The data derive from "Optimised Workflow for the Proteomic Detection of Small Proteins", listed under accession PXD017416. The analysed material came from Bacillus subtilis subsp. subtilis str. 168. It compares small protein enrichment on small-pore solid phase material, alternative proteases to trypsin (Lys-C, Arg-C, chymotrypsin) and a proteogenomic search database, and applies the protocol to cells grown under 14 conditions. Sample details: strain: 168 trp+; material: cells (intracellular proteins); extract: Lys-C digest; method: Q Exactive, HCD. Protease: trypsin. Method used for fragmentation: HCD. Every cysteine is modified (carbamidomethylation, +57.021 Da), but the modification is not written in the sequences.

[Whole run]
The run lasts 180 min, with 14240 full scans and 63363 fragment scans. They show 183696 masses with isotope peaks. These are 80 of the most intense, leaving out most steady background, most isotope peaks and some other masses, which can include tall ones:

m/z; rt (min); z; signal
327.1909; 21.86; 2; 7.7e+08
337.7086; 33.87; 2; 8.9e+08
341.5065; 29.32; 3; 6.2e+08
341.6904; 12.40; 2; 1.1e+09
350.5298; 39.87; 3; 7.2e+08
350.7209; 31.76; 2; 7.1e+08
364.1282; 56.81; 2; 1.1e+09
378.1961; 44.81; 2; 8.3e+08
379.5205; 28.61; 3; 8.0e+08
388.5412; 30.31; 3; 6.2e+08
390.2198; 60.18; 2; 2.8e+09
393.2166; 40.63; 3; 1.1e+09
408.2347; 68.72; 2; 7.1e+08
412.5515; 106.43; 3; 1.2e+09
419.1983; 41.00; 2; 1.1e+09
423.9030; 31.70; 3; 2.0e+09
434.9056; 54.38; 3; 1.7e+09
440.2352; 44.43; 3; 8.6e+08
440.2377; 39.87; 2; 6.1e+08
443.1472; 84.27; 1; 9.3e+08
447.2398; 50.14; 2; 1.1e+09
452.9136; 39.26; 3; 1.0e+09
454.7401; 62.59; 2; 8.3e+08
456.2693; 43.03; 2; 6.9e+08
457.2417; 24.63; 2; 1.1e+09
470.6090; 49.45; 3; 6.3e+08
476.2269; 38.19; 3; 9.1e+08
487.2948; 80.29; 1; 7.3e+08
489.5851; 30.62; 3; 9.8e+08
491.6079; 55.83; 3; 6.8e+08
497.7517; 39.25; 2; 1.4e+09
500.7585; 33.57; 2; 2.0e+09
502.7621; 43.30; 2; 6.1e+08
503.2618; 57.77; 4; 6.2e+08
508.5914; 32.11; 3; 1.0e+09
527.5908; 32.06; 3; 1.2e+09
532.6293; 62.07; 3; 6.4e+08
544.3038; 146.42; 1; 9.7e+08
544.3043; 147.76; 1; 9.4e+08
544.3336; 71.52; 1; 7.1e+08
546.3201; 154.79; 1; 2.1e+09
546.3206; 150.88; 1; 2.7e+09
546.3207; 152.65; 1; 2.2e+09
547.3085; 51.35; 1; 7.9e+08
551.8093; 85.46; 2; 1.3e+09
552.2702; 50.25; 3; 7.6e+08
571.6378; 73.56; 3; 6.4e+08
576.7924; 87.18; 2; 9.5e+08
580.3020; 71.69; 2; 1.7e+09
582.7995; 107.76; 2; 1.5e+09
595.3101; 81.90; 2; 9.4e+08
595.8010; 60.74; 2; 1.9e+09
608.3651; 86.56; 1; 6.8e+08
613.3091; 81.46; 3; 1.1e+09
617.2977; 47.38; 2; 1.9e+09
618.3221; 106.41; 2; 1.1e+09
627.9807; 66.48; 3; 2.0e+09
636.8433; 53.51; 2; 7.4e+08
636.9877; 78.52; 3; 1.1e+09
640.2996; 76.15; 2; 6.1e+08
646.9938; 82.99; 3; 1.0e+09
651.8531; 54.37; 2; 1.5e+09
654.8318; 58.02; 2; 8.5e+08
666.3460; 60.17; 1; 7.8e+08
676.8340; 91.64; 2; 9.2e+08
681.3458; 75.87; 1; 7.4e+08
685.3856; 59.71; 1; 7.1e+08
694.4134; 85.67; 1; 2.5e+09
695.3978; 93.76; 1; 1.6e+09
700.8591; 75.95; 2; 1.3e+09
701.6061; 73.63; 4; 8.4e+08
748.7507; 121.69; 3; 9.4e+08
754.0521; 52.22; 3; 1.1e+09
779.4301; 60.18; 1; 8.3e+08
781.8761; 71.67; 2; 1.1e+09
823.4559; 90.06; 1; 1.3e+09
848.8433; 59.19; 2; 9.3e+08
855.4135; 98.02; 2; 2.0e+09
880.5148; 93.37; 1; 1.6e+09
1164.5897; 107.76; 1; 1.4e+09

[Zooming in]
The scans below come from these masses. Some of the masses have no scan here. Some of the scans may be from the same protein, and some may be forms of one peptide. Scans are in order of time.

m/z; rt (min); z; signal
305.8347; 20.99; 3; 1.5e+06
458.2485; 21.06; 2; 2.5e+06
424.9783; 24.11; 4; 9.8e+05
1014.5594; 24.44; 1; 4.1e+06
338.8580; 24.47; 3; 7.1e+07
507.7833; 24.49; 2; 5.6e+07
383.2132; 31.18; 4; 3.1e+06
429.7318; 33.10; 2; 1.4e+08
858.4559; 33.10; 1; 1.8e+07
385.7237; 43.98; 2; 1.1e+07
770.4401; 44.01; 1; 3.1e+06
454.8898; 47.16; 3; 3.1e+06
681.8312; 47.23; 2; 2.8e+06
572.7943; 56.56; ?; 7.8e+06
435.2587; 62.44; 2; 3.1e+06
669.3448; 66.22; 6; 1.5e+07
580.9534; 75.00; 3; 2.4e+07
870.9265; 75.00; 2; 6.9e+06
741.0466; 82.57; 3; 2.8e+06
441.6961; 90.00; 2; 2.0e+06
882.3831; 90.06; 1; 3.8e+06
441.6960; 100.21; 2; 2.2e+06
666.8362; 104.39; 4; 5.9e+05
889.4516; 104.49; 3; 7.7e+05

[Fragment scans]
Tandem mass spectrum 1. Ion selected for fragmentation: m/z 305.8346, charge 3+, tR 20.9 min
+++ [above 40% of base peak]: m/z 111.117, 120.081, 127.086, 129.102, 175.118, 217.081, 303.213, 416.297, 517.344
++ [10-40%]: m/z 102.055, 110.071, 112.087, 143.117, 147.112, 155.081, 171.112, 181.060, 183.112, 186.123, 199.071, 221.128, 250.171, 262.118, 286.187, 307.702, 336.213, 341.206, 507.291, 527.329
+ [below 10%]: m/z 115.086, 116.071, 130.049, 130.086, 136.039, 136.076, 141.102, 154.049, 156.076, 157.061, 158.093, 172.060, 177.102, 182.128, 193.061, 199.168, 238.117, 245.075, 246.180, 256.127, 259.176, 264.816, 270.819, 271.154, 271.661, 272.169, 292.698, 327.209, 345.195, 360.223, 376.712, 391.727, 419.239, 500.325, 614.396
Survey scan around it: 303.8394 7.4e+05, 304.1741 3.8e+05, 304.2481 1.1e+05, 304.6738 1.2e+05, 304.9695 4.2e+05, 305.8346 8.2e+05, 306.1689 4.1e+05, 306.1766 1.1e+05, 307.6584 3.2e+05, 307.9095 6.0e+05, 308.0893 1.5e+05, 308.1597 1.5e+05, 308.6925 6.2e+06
Assigned peaks: y4 = 517.344 | y1 = 175.118 | y3 = 416.297 | a2 = 217.081 | y2 = 303.213 | y5++ = 307.702 | y6++ = 336.213 | imm. E = 102.055 | y2-NH3 = 286.187 | imm. R-NH3 = 112.087 | y4-H2O++ = 250.171 | y5 = 614.396 | y7-H2O++ = 391.727 | y6-H2O++ = 327.209 | b2 = 245.075 | y4++ = 259.176 | internal GPT-H2O = 238.117 | internal GPT = 256.127 | y1-NH3 = 158.093
Sequence: DEGPTLKR
ID confidence: near certain
Also possible: none close

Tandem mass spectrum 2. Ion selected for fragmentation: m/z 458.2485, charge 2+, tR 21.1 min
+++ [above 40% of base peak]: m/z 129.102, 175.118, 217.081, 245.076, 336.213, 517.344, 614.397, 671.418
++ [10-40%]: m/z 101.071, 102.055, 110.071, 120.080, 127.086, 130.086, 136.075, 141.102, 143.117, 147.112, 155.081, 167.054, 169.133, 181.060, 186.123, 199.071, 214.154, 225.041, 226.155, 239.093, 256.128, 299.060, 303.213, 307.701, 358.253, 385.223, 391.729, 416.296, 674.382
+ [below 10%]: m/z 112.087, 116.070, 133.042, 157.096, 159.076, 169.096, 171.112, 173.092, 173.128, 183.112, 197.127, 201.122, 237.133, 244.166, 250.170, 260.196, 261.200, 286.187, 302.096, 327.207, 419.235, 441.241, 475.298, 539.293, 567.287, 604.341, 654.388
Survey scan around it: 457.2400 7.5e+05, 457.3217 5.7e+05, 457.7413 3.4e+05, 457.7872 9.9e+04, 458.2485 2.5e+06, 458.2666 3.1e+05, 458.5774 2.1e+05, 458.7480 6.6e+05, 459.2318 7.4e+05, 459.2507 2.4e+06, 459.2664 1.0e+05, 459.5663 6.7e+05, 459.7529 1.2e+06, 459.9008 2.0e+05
The same neutral mass as scan 1, at another charge and at about the same time. Recurring here: scan 1's b2, y1, y2, y3, y4, y5, y5++ and y6++.
Assigned peaks: y6 = 671.418 | a2 = 217.081 | y6++ = 336.213 | y5 = 614.397 | y1 = 175.118 | y4 = 517.344 | b2 = 245.076 | y3 = 416.296 | imm. E = 102.055 | internal GP-CO = 127.086 | y5++ = 307.701 | internal GPT = 256.128 | y2 = 303.213 | y7-H2O++ = 391.729 | internal GP = 155.081 | y6-H2O++ = 327.207 | y6-NH3 = 654.388 | imm. R-NH3 = 112.087 | y4-H2O++ = 250.170 | b3 = 302.096 | y2-NH3 = 286.187
Sequence: DEGPTLKR
ID confidence: near certain
Also possible: none close

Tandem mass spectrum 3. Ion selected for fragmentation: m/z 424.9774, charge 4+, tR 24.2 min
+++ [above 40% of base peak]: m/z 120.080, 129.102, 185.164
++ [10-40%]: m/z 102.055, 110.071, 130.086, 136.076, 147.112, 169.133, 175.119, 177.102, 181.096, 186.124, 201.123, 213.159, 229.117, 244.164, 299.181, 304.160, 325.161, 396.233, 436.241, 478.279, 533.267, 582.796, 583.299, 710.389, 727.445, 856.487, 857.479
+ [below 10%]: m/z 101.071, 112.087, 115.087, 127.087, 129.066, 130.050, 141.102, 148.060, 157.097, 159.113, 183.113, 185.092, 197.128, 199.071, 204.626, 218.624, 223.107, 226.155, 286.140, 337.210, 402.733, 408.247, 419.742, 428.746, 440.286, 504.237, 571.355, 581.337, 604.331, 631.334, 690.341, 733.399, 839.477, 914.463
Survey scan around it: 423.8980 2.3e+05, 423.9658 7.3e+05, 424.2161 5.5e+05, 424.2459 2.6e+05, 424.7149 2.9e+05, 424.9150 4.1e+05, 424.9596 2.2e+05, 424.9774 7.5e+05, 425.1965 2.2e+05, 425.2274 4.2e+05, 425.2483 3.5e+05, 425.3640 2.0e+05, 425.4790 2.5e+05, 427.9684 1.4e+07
Assigned peaks: b7-H2O = 727.445 | y8++ = 533.267 | b3 = 299.181 | imm. E = 102.055 | imm. H = 110.071 | y2 = 304.160 | y1 = 175.119 | imm. Y = 136.076 | b4 = 436.241 | y9++ isotope = 583.299 | y9++ = 582.796 | y10++ = 631.334 | a2 = 115.087 | imm. R-NH3 = 112.087 | y4 = 504.237 | b4++ = 218.624 | a4 = 408.247
Sequence: AARHPVLRYEAEER
ID confidence: near certain
Also possible: none close

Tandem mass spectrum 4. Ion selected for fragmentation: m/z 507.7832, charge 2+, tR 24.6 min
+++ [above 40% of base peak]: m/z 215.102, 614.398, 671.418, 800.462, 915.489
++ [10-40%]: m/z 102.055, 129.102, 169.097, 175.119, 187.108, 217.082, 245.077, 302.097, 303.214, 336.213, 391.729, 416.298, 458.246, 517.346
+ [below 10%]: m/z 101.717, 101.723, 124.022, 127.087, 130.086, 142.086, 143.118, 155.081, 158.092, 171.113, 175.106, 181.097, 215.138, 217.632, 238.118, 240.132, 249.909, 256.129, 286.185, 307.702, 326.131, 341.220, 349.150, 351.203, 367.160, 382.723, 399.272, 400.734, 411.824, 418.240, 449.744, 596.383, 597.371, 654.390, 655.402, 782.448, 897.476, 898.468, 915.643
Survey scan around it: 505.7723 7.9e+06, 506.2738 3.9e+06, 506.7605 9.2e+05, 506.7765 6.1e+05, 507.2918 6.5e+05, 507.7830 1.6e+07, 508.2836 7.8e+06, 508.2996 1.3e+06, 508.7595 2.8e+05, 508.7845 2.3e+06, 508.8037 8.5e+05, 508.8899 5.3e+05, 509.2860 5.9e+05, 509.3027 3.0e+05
Compared with scan 2, this peptide measures about 99.07 Da heavier. Shared peaks include that scan's y1, y2, y3, y4, y5, y5++, y6 and y6++.
Assigned peaks: y6 = 671.418 | y8 = 915.489 | y7 = 800.462 | y5 = 614.398 | b2 = 215.102 | a2 = 187.108 | y1 = 175.119 | y6++ = 336.213 | y4 = 517.346 | y3 = 416.298 | y7-H2O++ = 391.729 | y2 = 303.214 | internal DE = 245.077 | internal DE-CO = 217.082 | y8++ = 458.246 | internal DEG = 302.097 | imm. E = 102.055 | y5++ = 307.702 | y6-NH3 = 654.390 | y7++ = 400.734 | y7-H2O = 782.448 | internal GP-CO = 127.087 | y8-NH3 = 898.468 | internal GPT-H2O = 238.118 | internal GPT = 256.129 | y8-H2O = 897.476 | y3-NH3 = 399.272 | internal GP = 155.081 | y5-NH3 = 597.371 | internal TL = 215.138 | b3-H2O = 326.131 | y2-NH3 = 286.185 | y1-NH3 = 158.092 | y5-H2O = 596.383
Sequence: VDEGPTLKR
ID confidence: near certain
Also possible: none close

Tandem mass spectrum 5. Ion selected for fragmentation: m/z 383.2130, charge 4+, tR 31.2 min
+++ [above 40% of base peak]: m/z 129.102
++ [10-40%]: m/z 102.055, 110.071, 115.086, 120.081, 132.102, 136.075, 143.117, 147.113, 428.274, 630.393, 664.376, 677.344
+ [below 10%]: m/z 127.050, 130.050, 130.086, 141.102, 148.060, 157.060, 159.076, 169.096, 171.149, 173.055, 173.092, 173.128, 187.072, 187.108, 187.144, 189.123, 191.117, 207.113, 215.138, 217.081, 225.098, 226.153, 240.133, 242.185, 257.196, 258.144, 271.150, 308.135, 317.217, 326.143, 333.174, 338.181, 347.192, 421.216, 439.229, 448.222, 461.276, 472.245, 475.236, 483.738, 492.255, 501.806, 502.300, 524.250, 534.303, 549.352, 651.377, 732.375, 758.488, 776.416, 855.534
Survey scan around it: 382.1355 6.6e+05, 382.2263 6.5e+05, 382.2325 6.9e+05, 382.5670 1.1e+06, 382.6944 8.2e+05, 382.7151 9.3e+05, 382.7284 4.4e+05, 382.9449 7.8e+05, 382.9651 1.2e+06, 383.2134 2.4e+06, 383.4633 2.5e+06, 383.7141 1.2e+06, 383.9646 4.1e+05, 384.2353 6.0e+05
Assigned peaks: imm. H = 110.071 | imm. E = 102.055 | y6 = 677.344 | y3 = 333.174 | b4-H2O = 421.216 | b4 = 439.229 | y7 = 776.416 | y2-H2O = 187.072 | y4 = 461.276 | b3 = 326.143 | b3-H2O = 308.135
Sequence: TSHITIVVSEKKEG with an M+2 precursor
ID confidence: likely
Also possible: none close

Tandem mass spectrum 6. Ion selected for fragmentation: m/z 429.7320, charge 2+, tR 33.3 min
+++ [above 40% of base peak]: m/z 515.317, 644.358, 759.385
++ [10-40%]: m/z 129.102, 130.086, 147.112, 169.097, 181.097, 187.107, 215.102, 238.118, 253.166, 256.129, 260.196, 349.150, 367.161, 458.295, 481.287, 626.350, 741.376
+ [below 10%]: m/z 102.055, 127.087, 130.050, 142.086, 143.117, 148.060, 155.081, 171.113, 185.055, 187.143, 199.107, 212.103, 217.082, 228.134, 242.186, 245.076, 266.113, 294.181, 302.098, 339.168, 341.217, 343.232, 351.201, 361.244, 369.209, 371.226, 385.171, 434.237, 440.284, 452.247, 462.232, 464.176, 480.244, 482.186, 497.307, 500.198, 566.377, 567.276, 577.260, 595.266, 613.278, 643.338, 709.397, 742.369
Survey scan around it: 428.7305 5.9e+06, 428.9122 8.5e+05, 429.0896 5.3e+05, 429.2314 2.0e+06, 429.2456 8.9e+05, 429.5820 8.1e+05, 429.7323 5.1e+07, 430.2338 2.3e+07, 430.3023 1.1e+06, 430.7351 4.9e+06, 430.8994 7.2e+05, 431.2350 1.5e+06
Relative to scan 4, this peptide measures about 156.10 Da lighter. Shared peaks include that scan's b2. Shifted by that mass: scan 4's y2 to 147.112 (y1 here), y3 to 260.196 (y2 here), y4 to 361.244 (y3 here), y5 to 458.295 (y4 here), y6 to 515.317 (y5 here).
Assigned peaks: y7 = 759.385 | y5 = 515.317 | y6 = 644.358 | a2 = 187.107 | b2 = 215.102 | y6-H2O = 626.350 | y4 = 458.295 | y1-H2O = 129.102 | y2 = 260.196 | internal GPT = 256.129 | y1 = 147.112 | internal PT-H2O = 181.097 | y1-NH3 = 130.086 | y7-H2O = 741.376 | internal GPT-H2O = 238.118 | internal DE = 245.076 | imm. E = 102.055 | internal PT-CO = 171.113 | internal GP = 155.081 | y5-H2O = 497.307 | internal DE-CO = 217.082 | internal GP-CO = 127.087 | internal PT = 199.107 | internal DEG = 302.098 | y3 = 361.244 | y4-H2O = 440.284 | internal EGPT = 385.171 | y3-H2O = 343.232 | y2-H2O = 242.186 | internal GPTL = 369.209
Sequence: VDEGPTLK
ID confidence: near certain
Also possible: none close

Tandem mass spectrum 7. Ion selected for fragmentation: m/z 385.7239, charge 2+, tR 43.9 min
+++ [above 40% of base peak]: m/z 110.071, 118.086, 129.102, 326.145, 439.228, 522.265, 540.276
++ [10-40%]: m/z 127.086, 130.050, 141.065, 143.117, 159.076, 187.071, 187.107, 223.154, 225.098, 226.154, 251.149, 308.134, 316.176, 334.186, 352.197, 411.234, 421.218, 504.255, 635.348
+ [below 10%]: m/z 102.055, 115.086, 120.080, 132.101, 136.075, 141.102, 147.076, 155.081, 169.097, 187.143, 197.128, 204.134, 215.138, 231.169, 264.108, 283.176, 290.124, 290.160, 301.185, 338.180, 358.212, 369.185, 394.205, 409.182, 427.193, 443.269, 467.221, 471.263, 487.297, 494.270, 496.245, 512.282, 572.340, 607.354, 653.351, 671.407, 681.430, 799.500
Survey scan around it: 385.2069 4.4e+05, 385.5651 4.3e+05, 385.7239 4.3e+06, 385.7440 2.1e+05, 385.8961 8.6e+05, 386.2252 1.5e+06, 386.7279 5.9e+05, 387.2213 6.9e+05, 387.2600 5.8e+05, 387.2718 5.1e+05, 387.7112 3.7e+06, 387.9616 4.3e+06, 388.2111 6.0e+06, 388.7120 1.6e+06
Assigned peaks: b5-H2O = 522.265 | y1 = 118.086 | b3 = 326.145 | imm. H = 110.071 | b5 = 540.276 | b4 = 439.228 | b3-H2O = 308.134 | internal SH = 225.098 | internal HIT-H2O = 334.186 | internal HI = 251.149 | b4-H2O = 421.218 | b6-H2O = 635.348 | internal HI-CO = 223.154 | a4 = 411.234 | internal HIT = 352.197 | a5 = 512.282 | y2 = 231.169 | internal IT-CO = 187.143 | internal SHI = 338.180 | internal IT = 215.138 | internal IT-H2O = 197.128
Sequence: TSHITIV
ID confidence: very likely
Also possible: none close

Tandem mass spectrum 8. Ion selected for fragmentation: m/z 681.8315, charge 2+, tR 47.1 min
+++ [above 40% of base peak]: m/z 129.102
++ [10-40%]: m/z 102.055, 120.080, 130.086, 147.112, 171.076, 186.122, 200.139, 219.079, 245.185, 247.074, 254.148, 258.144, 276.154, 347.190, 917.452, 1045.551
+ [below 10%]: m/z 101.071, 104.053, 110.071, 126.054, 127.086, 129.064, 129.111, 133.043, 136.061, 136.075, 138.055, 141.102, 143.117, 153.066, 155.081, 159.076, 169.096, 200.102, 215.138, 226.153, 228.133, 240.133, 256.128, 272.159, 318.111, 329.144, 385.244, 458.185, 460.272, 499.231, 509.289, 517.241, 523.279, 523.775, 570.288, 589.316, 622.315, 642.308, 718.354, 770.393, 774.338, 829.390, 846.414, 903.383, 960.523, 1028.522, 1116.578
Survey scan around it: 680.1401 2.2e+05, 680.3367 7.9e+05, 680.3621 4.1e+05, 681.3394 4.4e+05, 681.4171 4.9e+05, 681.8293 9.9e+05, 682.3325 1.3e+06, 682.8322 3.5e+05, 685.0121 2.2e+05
Assigned peaks: y1-H2O = 129.102 | a2 = 219.079 | y8 = 917.452 | b2 = 247.074 | internal AK = 200.139 | y1 = 147.112 | y2-H2O = 258.144 | y1-NH3 = 130.086 | y3 = 347.190 | imm. E = 102.055 | y9 = 1045.551 | y2 = 276.154 | y4 = 460.272 | y6 = 718.354 | y7 = 846.414 | y10 = 1116.578 | b5 = 517.241 | b8 = 903.383 | b3 = 318.111 | y5 = 589.316 | y7-NH3 = 829.390 | imm. Q = 101.071 | b5-H2O = 499.231 | internal AQE = 329.144 | internal AQEE = 458.185 | y9++ = 523.279 | internal AQ = 200.102 | b7 = 774.338 | imm. M = 104.053 | y9-NH3 = 1028.522
Sequence: DMAKAQEELAEK
ID confidence: near certain
Also possible: none close

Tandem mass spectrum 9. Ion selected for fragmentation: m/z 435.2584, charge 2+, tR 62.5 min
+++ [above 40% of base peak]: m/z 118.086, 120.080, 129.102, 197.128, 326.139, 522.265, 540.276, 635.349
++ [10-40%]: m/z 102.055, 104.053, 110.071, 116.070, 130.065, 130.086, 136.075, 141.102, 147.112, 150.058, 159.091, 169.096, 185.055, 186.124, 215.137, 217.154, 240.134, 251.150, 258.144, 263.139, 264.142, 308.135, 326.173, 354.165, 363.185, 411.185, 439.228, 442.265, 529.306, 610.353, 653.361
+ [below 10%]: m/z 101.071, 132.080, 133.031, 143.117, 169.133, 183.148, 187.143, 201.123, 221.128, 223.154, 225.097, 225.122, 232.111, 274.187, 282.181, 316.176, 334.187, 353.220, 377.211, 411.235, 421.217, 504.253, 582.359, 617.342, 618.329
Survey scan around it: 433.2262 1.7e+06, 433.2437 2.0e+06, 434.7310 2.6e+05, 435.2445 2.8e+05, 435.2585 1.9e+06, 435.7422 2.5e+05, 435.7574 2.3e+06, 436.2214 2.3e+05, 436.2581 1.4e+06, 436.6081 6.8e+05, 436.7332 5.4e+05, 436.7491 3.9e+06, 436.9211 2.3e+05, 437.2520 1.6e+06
Against scan 7, the neutral mass is about 99.07 Da heavier. Recurring here: scan 7's b4, b5 and y1.
Assigned peaks: b5-H2O = 522.265 | y1 = 118.086 | b6-H2O = 635.349 | b5 = 540.276 | imm. H = 110.071 | b4 = 439.228 | b6 = 653.361 | b3-H2O = 308.135 | y2 = 217.154 | a4 = 411.235 | b4-H2O = 421.217
Sequence: TSHITIVV
ID confidence: near certain
Also possible: none close

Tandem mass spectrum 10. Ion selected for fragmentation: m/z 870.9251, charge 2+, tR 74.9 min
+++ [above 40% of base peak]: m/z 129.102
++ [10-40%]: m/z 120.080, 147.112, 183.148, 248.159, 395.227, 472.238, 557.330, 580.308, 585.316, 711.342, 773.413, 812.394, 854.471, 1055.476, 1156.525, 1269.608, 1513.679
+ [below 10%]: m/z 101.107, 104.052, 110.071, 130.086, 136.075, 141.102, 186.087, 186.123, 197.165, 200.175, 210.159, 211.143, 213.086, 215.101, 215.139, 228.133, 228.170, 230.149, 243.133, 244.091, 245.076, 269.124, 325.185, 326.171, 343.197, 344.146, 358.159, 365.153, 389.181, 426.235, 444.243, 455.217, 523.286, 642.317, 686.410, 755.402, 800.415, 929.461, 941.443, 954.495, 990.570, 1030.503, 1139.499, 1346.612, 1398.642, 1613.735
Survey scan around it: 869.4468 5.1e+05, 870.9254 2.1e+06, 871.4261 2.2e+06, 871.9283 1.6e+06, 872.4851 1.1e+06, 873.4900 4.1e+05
Assigned peaks: y1-H2O = 129.102 | y10 = 1156.525 | y5 = 580.308 | y2 = 248.159 | a5 = 557.330 | y3 = 395.227 | imm. F = 120.080 | y13 = 1513.679 | y7 = 812.394 | y1 = 147.112 | y9 = 1055.476 | y11 = 1269.608 | b5 = 585.316 | y6 = 711.342 | b4 = 472.238 | b3 = 343.197 | internal DE = 245.076 | y1-NH3 = 130.086 | b2-H2O = 210.159 | b2 = 228.170 | y8 = 941.443 | internal GQ = 186.087 | a4 = 444.243 | y12 = 1398.642 | y10-NH3 = 1139.499 | a2 = 200.175 | y4 = 523.286 | b4-NH3 = 455.217 | y2-H2O = 230.149 | b12 = 1346.612 | b3-H2O = 325.185 | internal DEI = 358.159 | b7 = 800.415 | a1 = 101.107 | b9 = 1030.503 | internal IT = 215.139 | b8 = 929.461 | internal VD = 215.101 | internal NE = 244.091 | imm. M = 104.052 | b3-NH3 = 326.171 | internal VDE = 344.146 | b2-NH3 = 211.143 | internal EI = 243.133
Sequence: KVDEITNETMGQFTK
ID confidence: near certain
Also possible: none close

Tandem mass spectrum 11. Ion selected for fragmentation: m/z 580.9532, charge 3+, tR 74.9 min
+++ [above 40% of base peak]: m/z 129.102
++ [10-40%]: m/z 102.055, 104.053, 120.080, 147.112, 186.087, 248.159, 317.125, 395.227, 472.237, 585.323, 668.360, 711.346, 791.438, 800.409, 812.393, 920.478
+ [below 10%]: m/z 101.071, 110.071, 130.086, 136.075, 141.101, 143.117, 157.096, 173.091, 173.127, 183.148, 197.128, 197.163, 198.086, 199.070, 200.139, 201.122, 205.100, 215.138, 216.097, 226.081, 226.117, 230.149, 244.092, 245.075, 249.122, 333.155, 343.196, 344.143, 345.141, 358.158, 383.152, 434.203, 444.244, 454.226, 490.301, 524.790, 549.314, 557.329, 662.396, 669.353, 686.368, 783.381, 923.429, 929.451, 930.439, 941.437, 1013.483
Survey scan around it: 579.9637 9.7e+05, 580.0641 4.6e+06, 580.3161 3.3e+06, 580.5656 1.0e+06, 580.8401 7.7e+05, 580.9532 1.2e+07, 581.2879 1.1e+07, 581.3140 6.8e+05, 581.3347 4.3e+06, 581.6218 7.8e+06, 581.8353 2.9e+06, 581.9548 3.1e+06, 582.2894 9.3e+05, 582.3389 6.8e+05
Same neutral mass as scan 10, in a different charge state and at about the same time. Shared peaks include scan 10's b7, b8, y1, y2, y3, y6, y7 and y8.
Assigned peaks: y1-H2O = 129.102 | y6 = 711.346 | y7 = 812.393 | imm. E = 102.055 | y3 = 395.227 | imm. F = 120.080 | b5 = 585.323 | y2 = 248.159 | y1 = 147.112 | b4 = 472.237 | imm. M = 104.053 | internal MGQ = 317.125 | b6-H2O = 668.360 | b7 = 800.409 | a5 = 557.329 | y1-NH3 = 130.086 | b6 = 686.368 | b3 = 343.196 | imm. Q = 101.071 | internal DEI = 358.158 | internal GQF = 333.155 | y8-H2O = 923.429 | b8 = 929.451 | internal TNE = 345.141 | b7-NH3 = 783.381 | y8 = 941.437 | y2-H2O = 230.149 | b4-H2O = 454.226 | internal VDE = 344.143 | internal GQFT = 434.203 | a4 = 444.244
Sequence: KVDEITNETMGQFTK
ID confidence: near certain
Also possible: none close

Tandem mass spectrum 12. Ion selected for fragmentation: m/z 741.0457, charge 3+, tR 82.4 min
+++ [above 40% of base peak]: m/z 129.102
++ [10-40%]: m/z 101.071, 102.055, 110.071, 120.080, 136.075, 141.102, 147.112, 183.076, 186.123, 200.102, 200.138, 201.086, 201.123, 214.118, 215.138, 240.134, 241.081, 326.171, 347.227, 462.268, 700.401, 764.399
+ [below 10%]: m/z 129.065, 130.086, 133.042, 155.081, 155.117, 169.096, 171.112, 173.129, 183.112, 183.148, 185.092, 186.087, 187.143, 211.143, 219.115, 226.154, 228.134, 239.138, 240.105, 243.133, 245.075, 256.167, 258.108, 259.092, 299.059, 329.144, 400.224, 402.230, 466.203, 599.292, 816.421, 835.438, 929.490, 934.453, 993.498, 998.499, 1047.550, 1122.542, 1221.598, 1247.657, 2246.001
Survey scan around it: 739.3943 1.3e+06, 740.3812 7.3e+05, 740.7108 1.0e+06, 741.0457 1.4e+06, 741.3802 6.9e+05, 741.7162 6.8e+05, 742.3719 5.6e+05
Assigned peaks: y1-H2O = 129.102 | y8 = 764.399 | b2 = 200.102 | y4-NH3++ = 215.138 | y8-CH4SO = 700.401 | b2-NH3 = 183.076 | y1 = 147.112 | imm. Q = 101.071 | imm. E = 102.055 | y3 = 347.227 | y9 = 835.438 | y1-NH3 = 130.086 | y13 = 1221.598 | y12 = 1122.542 | y11 = 993.498 | internal AGG = 186.087 | y17-NH3++ = 816.421 | b3 = 329.144
Sequence: AQEELAEKVVEGTAGGGM[+15.9949]VTVK with an M+2 precursor
ID confidence: very likely
Also possible: none close

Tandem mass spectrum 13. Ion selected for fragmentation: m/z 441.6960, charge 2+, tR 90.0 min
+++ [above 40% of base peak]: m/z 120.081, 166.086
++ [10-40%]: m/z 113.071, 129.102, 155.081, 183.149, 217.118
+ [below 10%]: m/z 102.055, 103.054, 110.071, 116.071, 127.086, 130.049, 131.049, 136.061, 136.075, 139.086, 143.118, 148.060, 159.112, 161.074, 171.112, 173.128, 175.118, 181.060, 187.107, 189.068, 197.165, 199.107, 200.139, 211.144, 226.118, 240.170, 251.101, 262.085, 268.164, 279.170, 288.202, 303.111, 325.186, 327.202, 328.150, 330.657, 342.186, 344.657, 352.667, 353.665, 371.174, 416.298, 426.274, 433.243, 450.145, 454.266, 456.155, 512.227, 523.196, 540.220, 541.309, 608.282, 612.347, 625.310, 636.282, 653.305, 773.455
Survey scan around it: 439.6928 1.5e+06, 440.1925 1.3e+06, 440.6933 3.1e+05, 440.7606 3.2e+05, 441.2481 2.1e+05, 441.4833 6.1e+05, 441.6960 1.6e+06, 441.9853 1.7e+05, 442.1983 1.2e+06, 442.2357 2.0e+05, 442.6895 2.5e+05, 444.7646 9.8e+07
Assigned peaks: imm. F = 120.081 | y1 = 166.086 | b3 = 303.111 | internal PGL = 268.164 | a2 = 161.074 | b4 = 450.145 | b7-CH4SO = 653.305 | b2 = 189.068 | y4 = 433.243 | b6-CH4SO = 540.220 | y2 = 279.170
Sequence: GMNM[+15.9949]PGLF
ID confidence: near certain
Also possible: none close

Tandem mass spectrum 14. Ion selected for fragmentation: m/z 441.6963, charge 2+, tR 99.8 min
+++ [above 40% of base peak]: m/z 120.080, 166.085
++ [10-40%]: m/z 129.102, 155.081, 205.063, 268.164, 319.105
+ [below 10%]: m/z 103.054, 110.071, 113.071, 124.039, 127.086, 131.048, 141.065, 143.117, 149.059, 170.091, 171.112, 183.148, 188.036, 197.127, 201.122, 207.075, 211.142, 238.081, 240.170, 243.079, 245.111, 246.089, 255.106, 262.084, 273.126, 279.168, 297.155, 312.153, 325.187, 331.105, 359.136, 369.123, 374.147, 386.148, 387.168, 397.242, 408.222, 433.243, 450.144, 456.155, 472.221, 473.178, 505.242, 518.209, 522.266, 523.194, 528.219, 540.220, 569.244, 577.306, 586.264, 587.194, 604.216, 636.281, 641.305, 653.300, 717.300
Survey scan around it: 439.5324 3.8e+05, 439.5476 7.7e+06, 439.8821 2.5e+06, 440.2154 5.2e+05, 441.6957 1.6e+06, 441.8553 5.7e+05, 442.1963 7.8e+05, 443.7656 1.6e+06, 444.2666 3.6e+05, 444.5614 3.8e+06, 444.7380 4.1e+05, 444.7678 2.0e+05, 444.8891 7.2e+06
The same precursor as scan 13, but 10 min later. A modification may sit on another residue here, which would move the fragments between the two sites. Recurring here: that scan's b4, y1, y2 and y4.
Assigned peaks: imm. F = 120.080 | y1 = 166.085 | b3 = 319.105 | internal PG = 155.081 | b2 = 205.063 | internal PGL = 268.164 | b3-CH4SO = 255.106 | b4 = 450.144 | y4 = 433.243 | y2 = 279.168 | b7-CH4SO = 653.300 | b6 = 604.216 | internal GL-CO = 143.117 | b6-CH4SO = 540.220 | internal GL = 171.112 | internal PG-CO = 127.086 | internal NM = 246.089 | b7 = 717.300 | b6-NH3 = 587.194 | b2-CH4SO = 141.065 | internal M[+15.9949]N = 262.084 | b4-CH4SO = 386.148
Sequence: GM[+15.9949]NMPGLF
ID confidence: toss-up
Also possible: none close

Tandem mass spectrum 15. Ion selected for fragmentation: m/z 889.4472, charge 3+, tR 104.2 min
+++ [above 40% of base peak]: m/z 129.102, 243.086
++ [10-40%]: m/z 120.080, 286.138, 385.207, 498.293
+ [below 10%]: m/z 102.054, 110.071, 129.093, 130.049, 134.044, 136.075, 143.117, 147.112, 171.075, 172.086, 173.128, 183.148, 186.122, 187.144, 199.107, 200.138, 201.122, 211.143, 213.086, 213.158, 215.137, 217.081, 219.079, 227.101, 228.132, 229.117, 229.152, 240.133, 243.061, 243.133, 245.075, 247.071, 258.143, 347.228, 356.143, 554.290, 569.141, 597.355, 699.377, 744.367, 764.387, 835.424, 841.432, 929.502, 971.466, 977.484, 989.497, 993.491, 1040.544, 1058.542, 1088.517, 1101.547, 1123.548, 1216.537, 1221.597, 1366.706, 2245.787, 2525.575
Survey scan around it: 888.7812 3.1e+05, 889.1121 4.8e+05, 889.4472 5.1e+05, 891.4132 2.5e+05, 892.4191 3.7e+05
Assigned peaks: y1-H2O = 129.102 | y8 = 764.387 | y11 = 993.491 | y4-NH3++ = 215.137 | a2 = 219.079 | y13 = 1221.597 | y22-NH3++ = 1101.547 | b11 = 1216.537 | y1 = 147.112 | b2 = 247.071 | y9 = 835.424 | imm. E = 102.054 | y2-NH3 = 229.152 | y12-CH4SO = 1058.542 | y3 = 347.228
Sequence: DMAKAQEELAEKVVEGTAGGGM[+15.9949]VTVK with an M+2 precursor
ID confidence: very likely
Also possible: none close

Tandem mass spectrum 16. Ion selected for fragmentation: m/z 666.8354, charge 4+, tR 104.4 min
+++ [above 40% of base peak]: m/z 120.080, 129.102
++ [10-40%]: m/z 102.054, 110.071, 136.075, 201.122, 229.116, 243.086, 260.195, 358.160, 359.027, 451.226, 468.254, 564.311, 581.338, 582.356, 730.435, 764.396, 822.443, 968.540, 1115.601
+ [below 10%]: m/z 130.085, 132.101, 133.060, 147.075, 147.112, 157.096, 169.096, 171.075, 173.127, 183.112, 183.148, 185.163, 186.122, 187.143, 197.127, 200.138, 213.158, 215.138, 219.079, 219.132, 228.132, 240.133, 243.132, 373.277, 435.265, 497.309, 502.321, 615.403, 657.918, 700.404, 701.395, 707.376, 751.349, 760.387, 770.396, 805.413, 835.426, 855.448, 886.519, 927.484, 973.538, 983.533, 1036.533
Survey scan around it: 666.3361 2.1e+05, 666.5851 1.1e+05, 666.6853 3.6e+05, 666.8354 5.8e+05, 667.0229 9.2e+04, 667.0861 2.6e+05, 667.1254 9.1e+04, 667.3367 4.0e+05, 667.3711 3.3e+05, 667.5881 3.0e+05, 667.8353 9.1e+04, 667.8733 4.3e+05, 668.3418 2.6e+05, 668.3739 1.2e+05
Assigned peaks: y1-H2O = 129.102 | y8 = 764.396 | imm. E = 102.054 | a2 = 219.079 | y7 = 707.376 | y1 = 147.112 | y4-NH3++ = 215.138 | y9 = 835.426 | y1-NH3 = 130.085
Sequence: DMAKAQEELAEKVVEGTAGGGM[+15.9949]VTVK
ID confidence: toss-up
Also possible: none close

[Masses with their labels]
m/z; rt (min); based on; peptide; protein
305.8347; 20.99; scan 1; DEGPTLKR; rplV
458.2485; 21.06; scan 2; DEGPTLKR; rplV
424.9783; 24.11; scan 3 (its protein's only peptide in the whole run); AARHPVLRYEAEER; gcvPB (rests on one peptide)
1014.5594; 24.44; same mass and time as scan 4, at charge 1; VDEGPTLKR; rplV
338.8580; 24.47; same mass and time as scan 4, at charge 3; VDEGPTLKR; rplV
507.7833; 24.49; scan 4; VDEGPTLKR; rplV
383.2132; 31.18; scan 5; TSHITIVVSEKKEG with an M+2 precursor (uncertain); rplV, if the peptide is right
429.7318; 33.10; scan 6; VDEGPTLK; rplV
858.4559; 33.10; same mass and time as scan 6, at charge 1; VDEGPTLK; rplV
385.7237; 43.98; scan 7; TSHITIV; rplV
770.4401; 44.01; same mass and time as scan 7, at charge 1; TSHITIV; rplV
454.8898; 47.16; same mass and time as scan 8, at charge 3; DMAKAQEELAEK; yaaK
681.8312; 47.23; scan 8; DMAKAQEELAEK; yaaK
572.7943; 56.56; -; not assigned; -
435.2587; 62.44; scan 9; TSHITIVV; rplV
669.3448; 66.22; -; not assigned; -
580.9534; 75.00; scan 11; KVDEITNETMGQFTK; yaaK
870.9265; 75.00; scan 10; KVDEITNETMGQFTK; yaaK
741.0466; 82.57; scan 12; AQEELAEKVVEGTAGGGM[+15.9949]VTVK with an M+2 precursor; yaaK
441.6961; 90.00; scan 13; GMNM[+15.9949]PGLF; yaaK
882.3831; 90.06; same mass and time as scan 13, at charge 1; GMNM[+15.9949]PGLF; yaaK
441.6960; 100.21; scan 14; GM[+15.9949]NMPGLF (uncertain); yaaK, if the peptide is right
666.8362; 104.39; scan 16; DMAKAQEELAEKVVEGTAGGGM[+15.9949]VTVK (uncertain); yaaK, if the peptide is right
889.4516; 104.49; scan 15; DMAKAQEELAEKVVEGTAGGGM[+15.9949]VTVK with an M+2 precursor; yaaK

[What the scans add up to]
- Scans 1, 2, 4, 6, 7 and 9: 5 peptides of Large ribosomal subunit protein uL22 (rplV, P42060). These scans cover residues 76-84 and 100-107 of its 113 residues. Scan 5 may belong here too.
- Scans 8, 10, 11, 12, 13 and 15: 5 peptides of Nucleoid-associated protein YaaK (yaaK, P24281). These scans cover residues 21-46 and 85-107 of its 107 residues. Scans 14 and 16 may belong here too.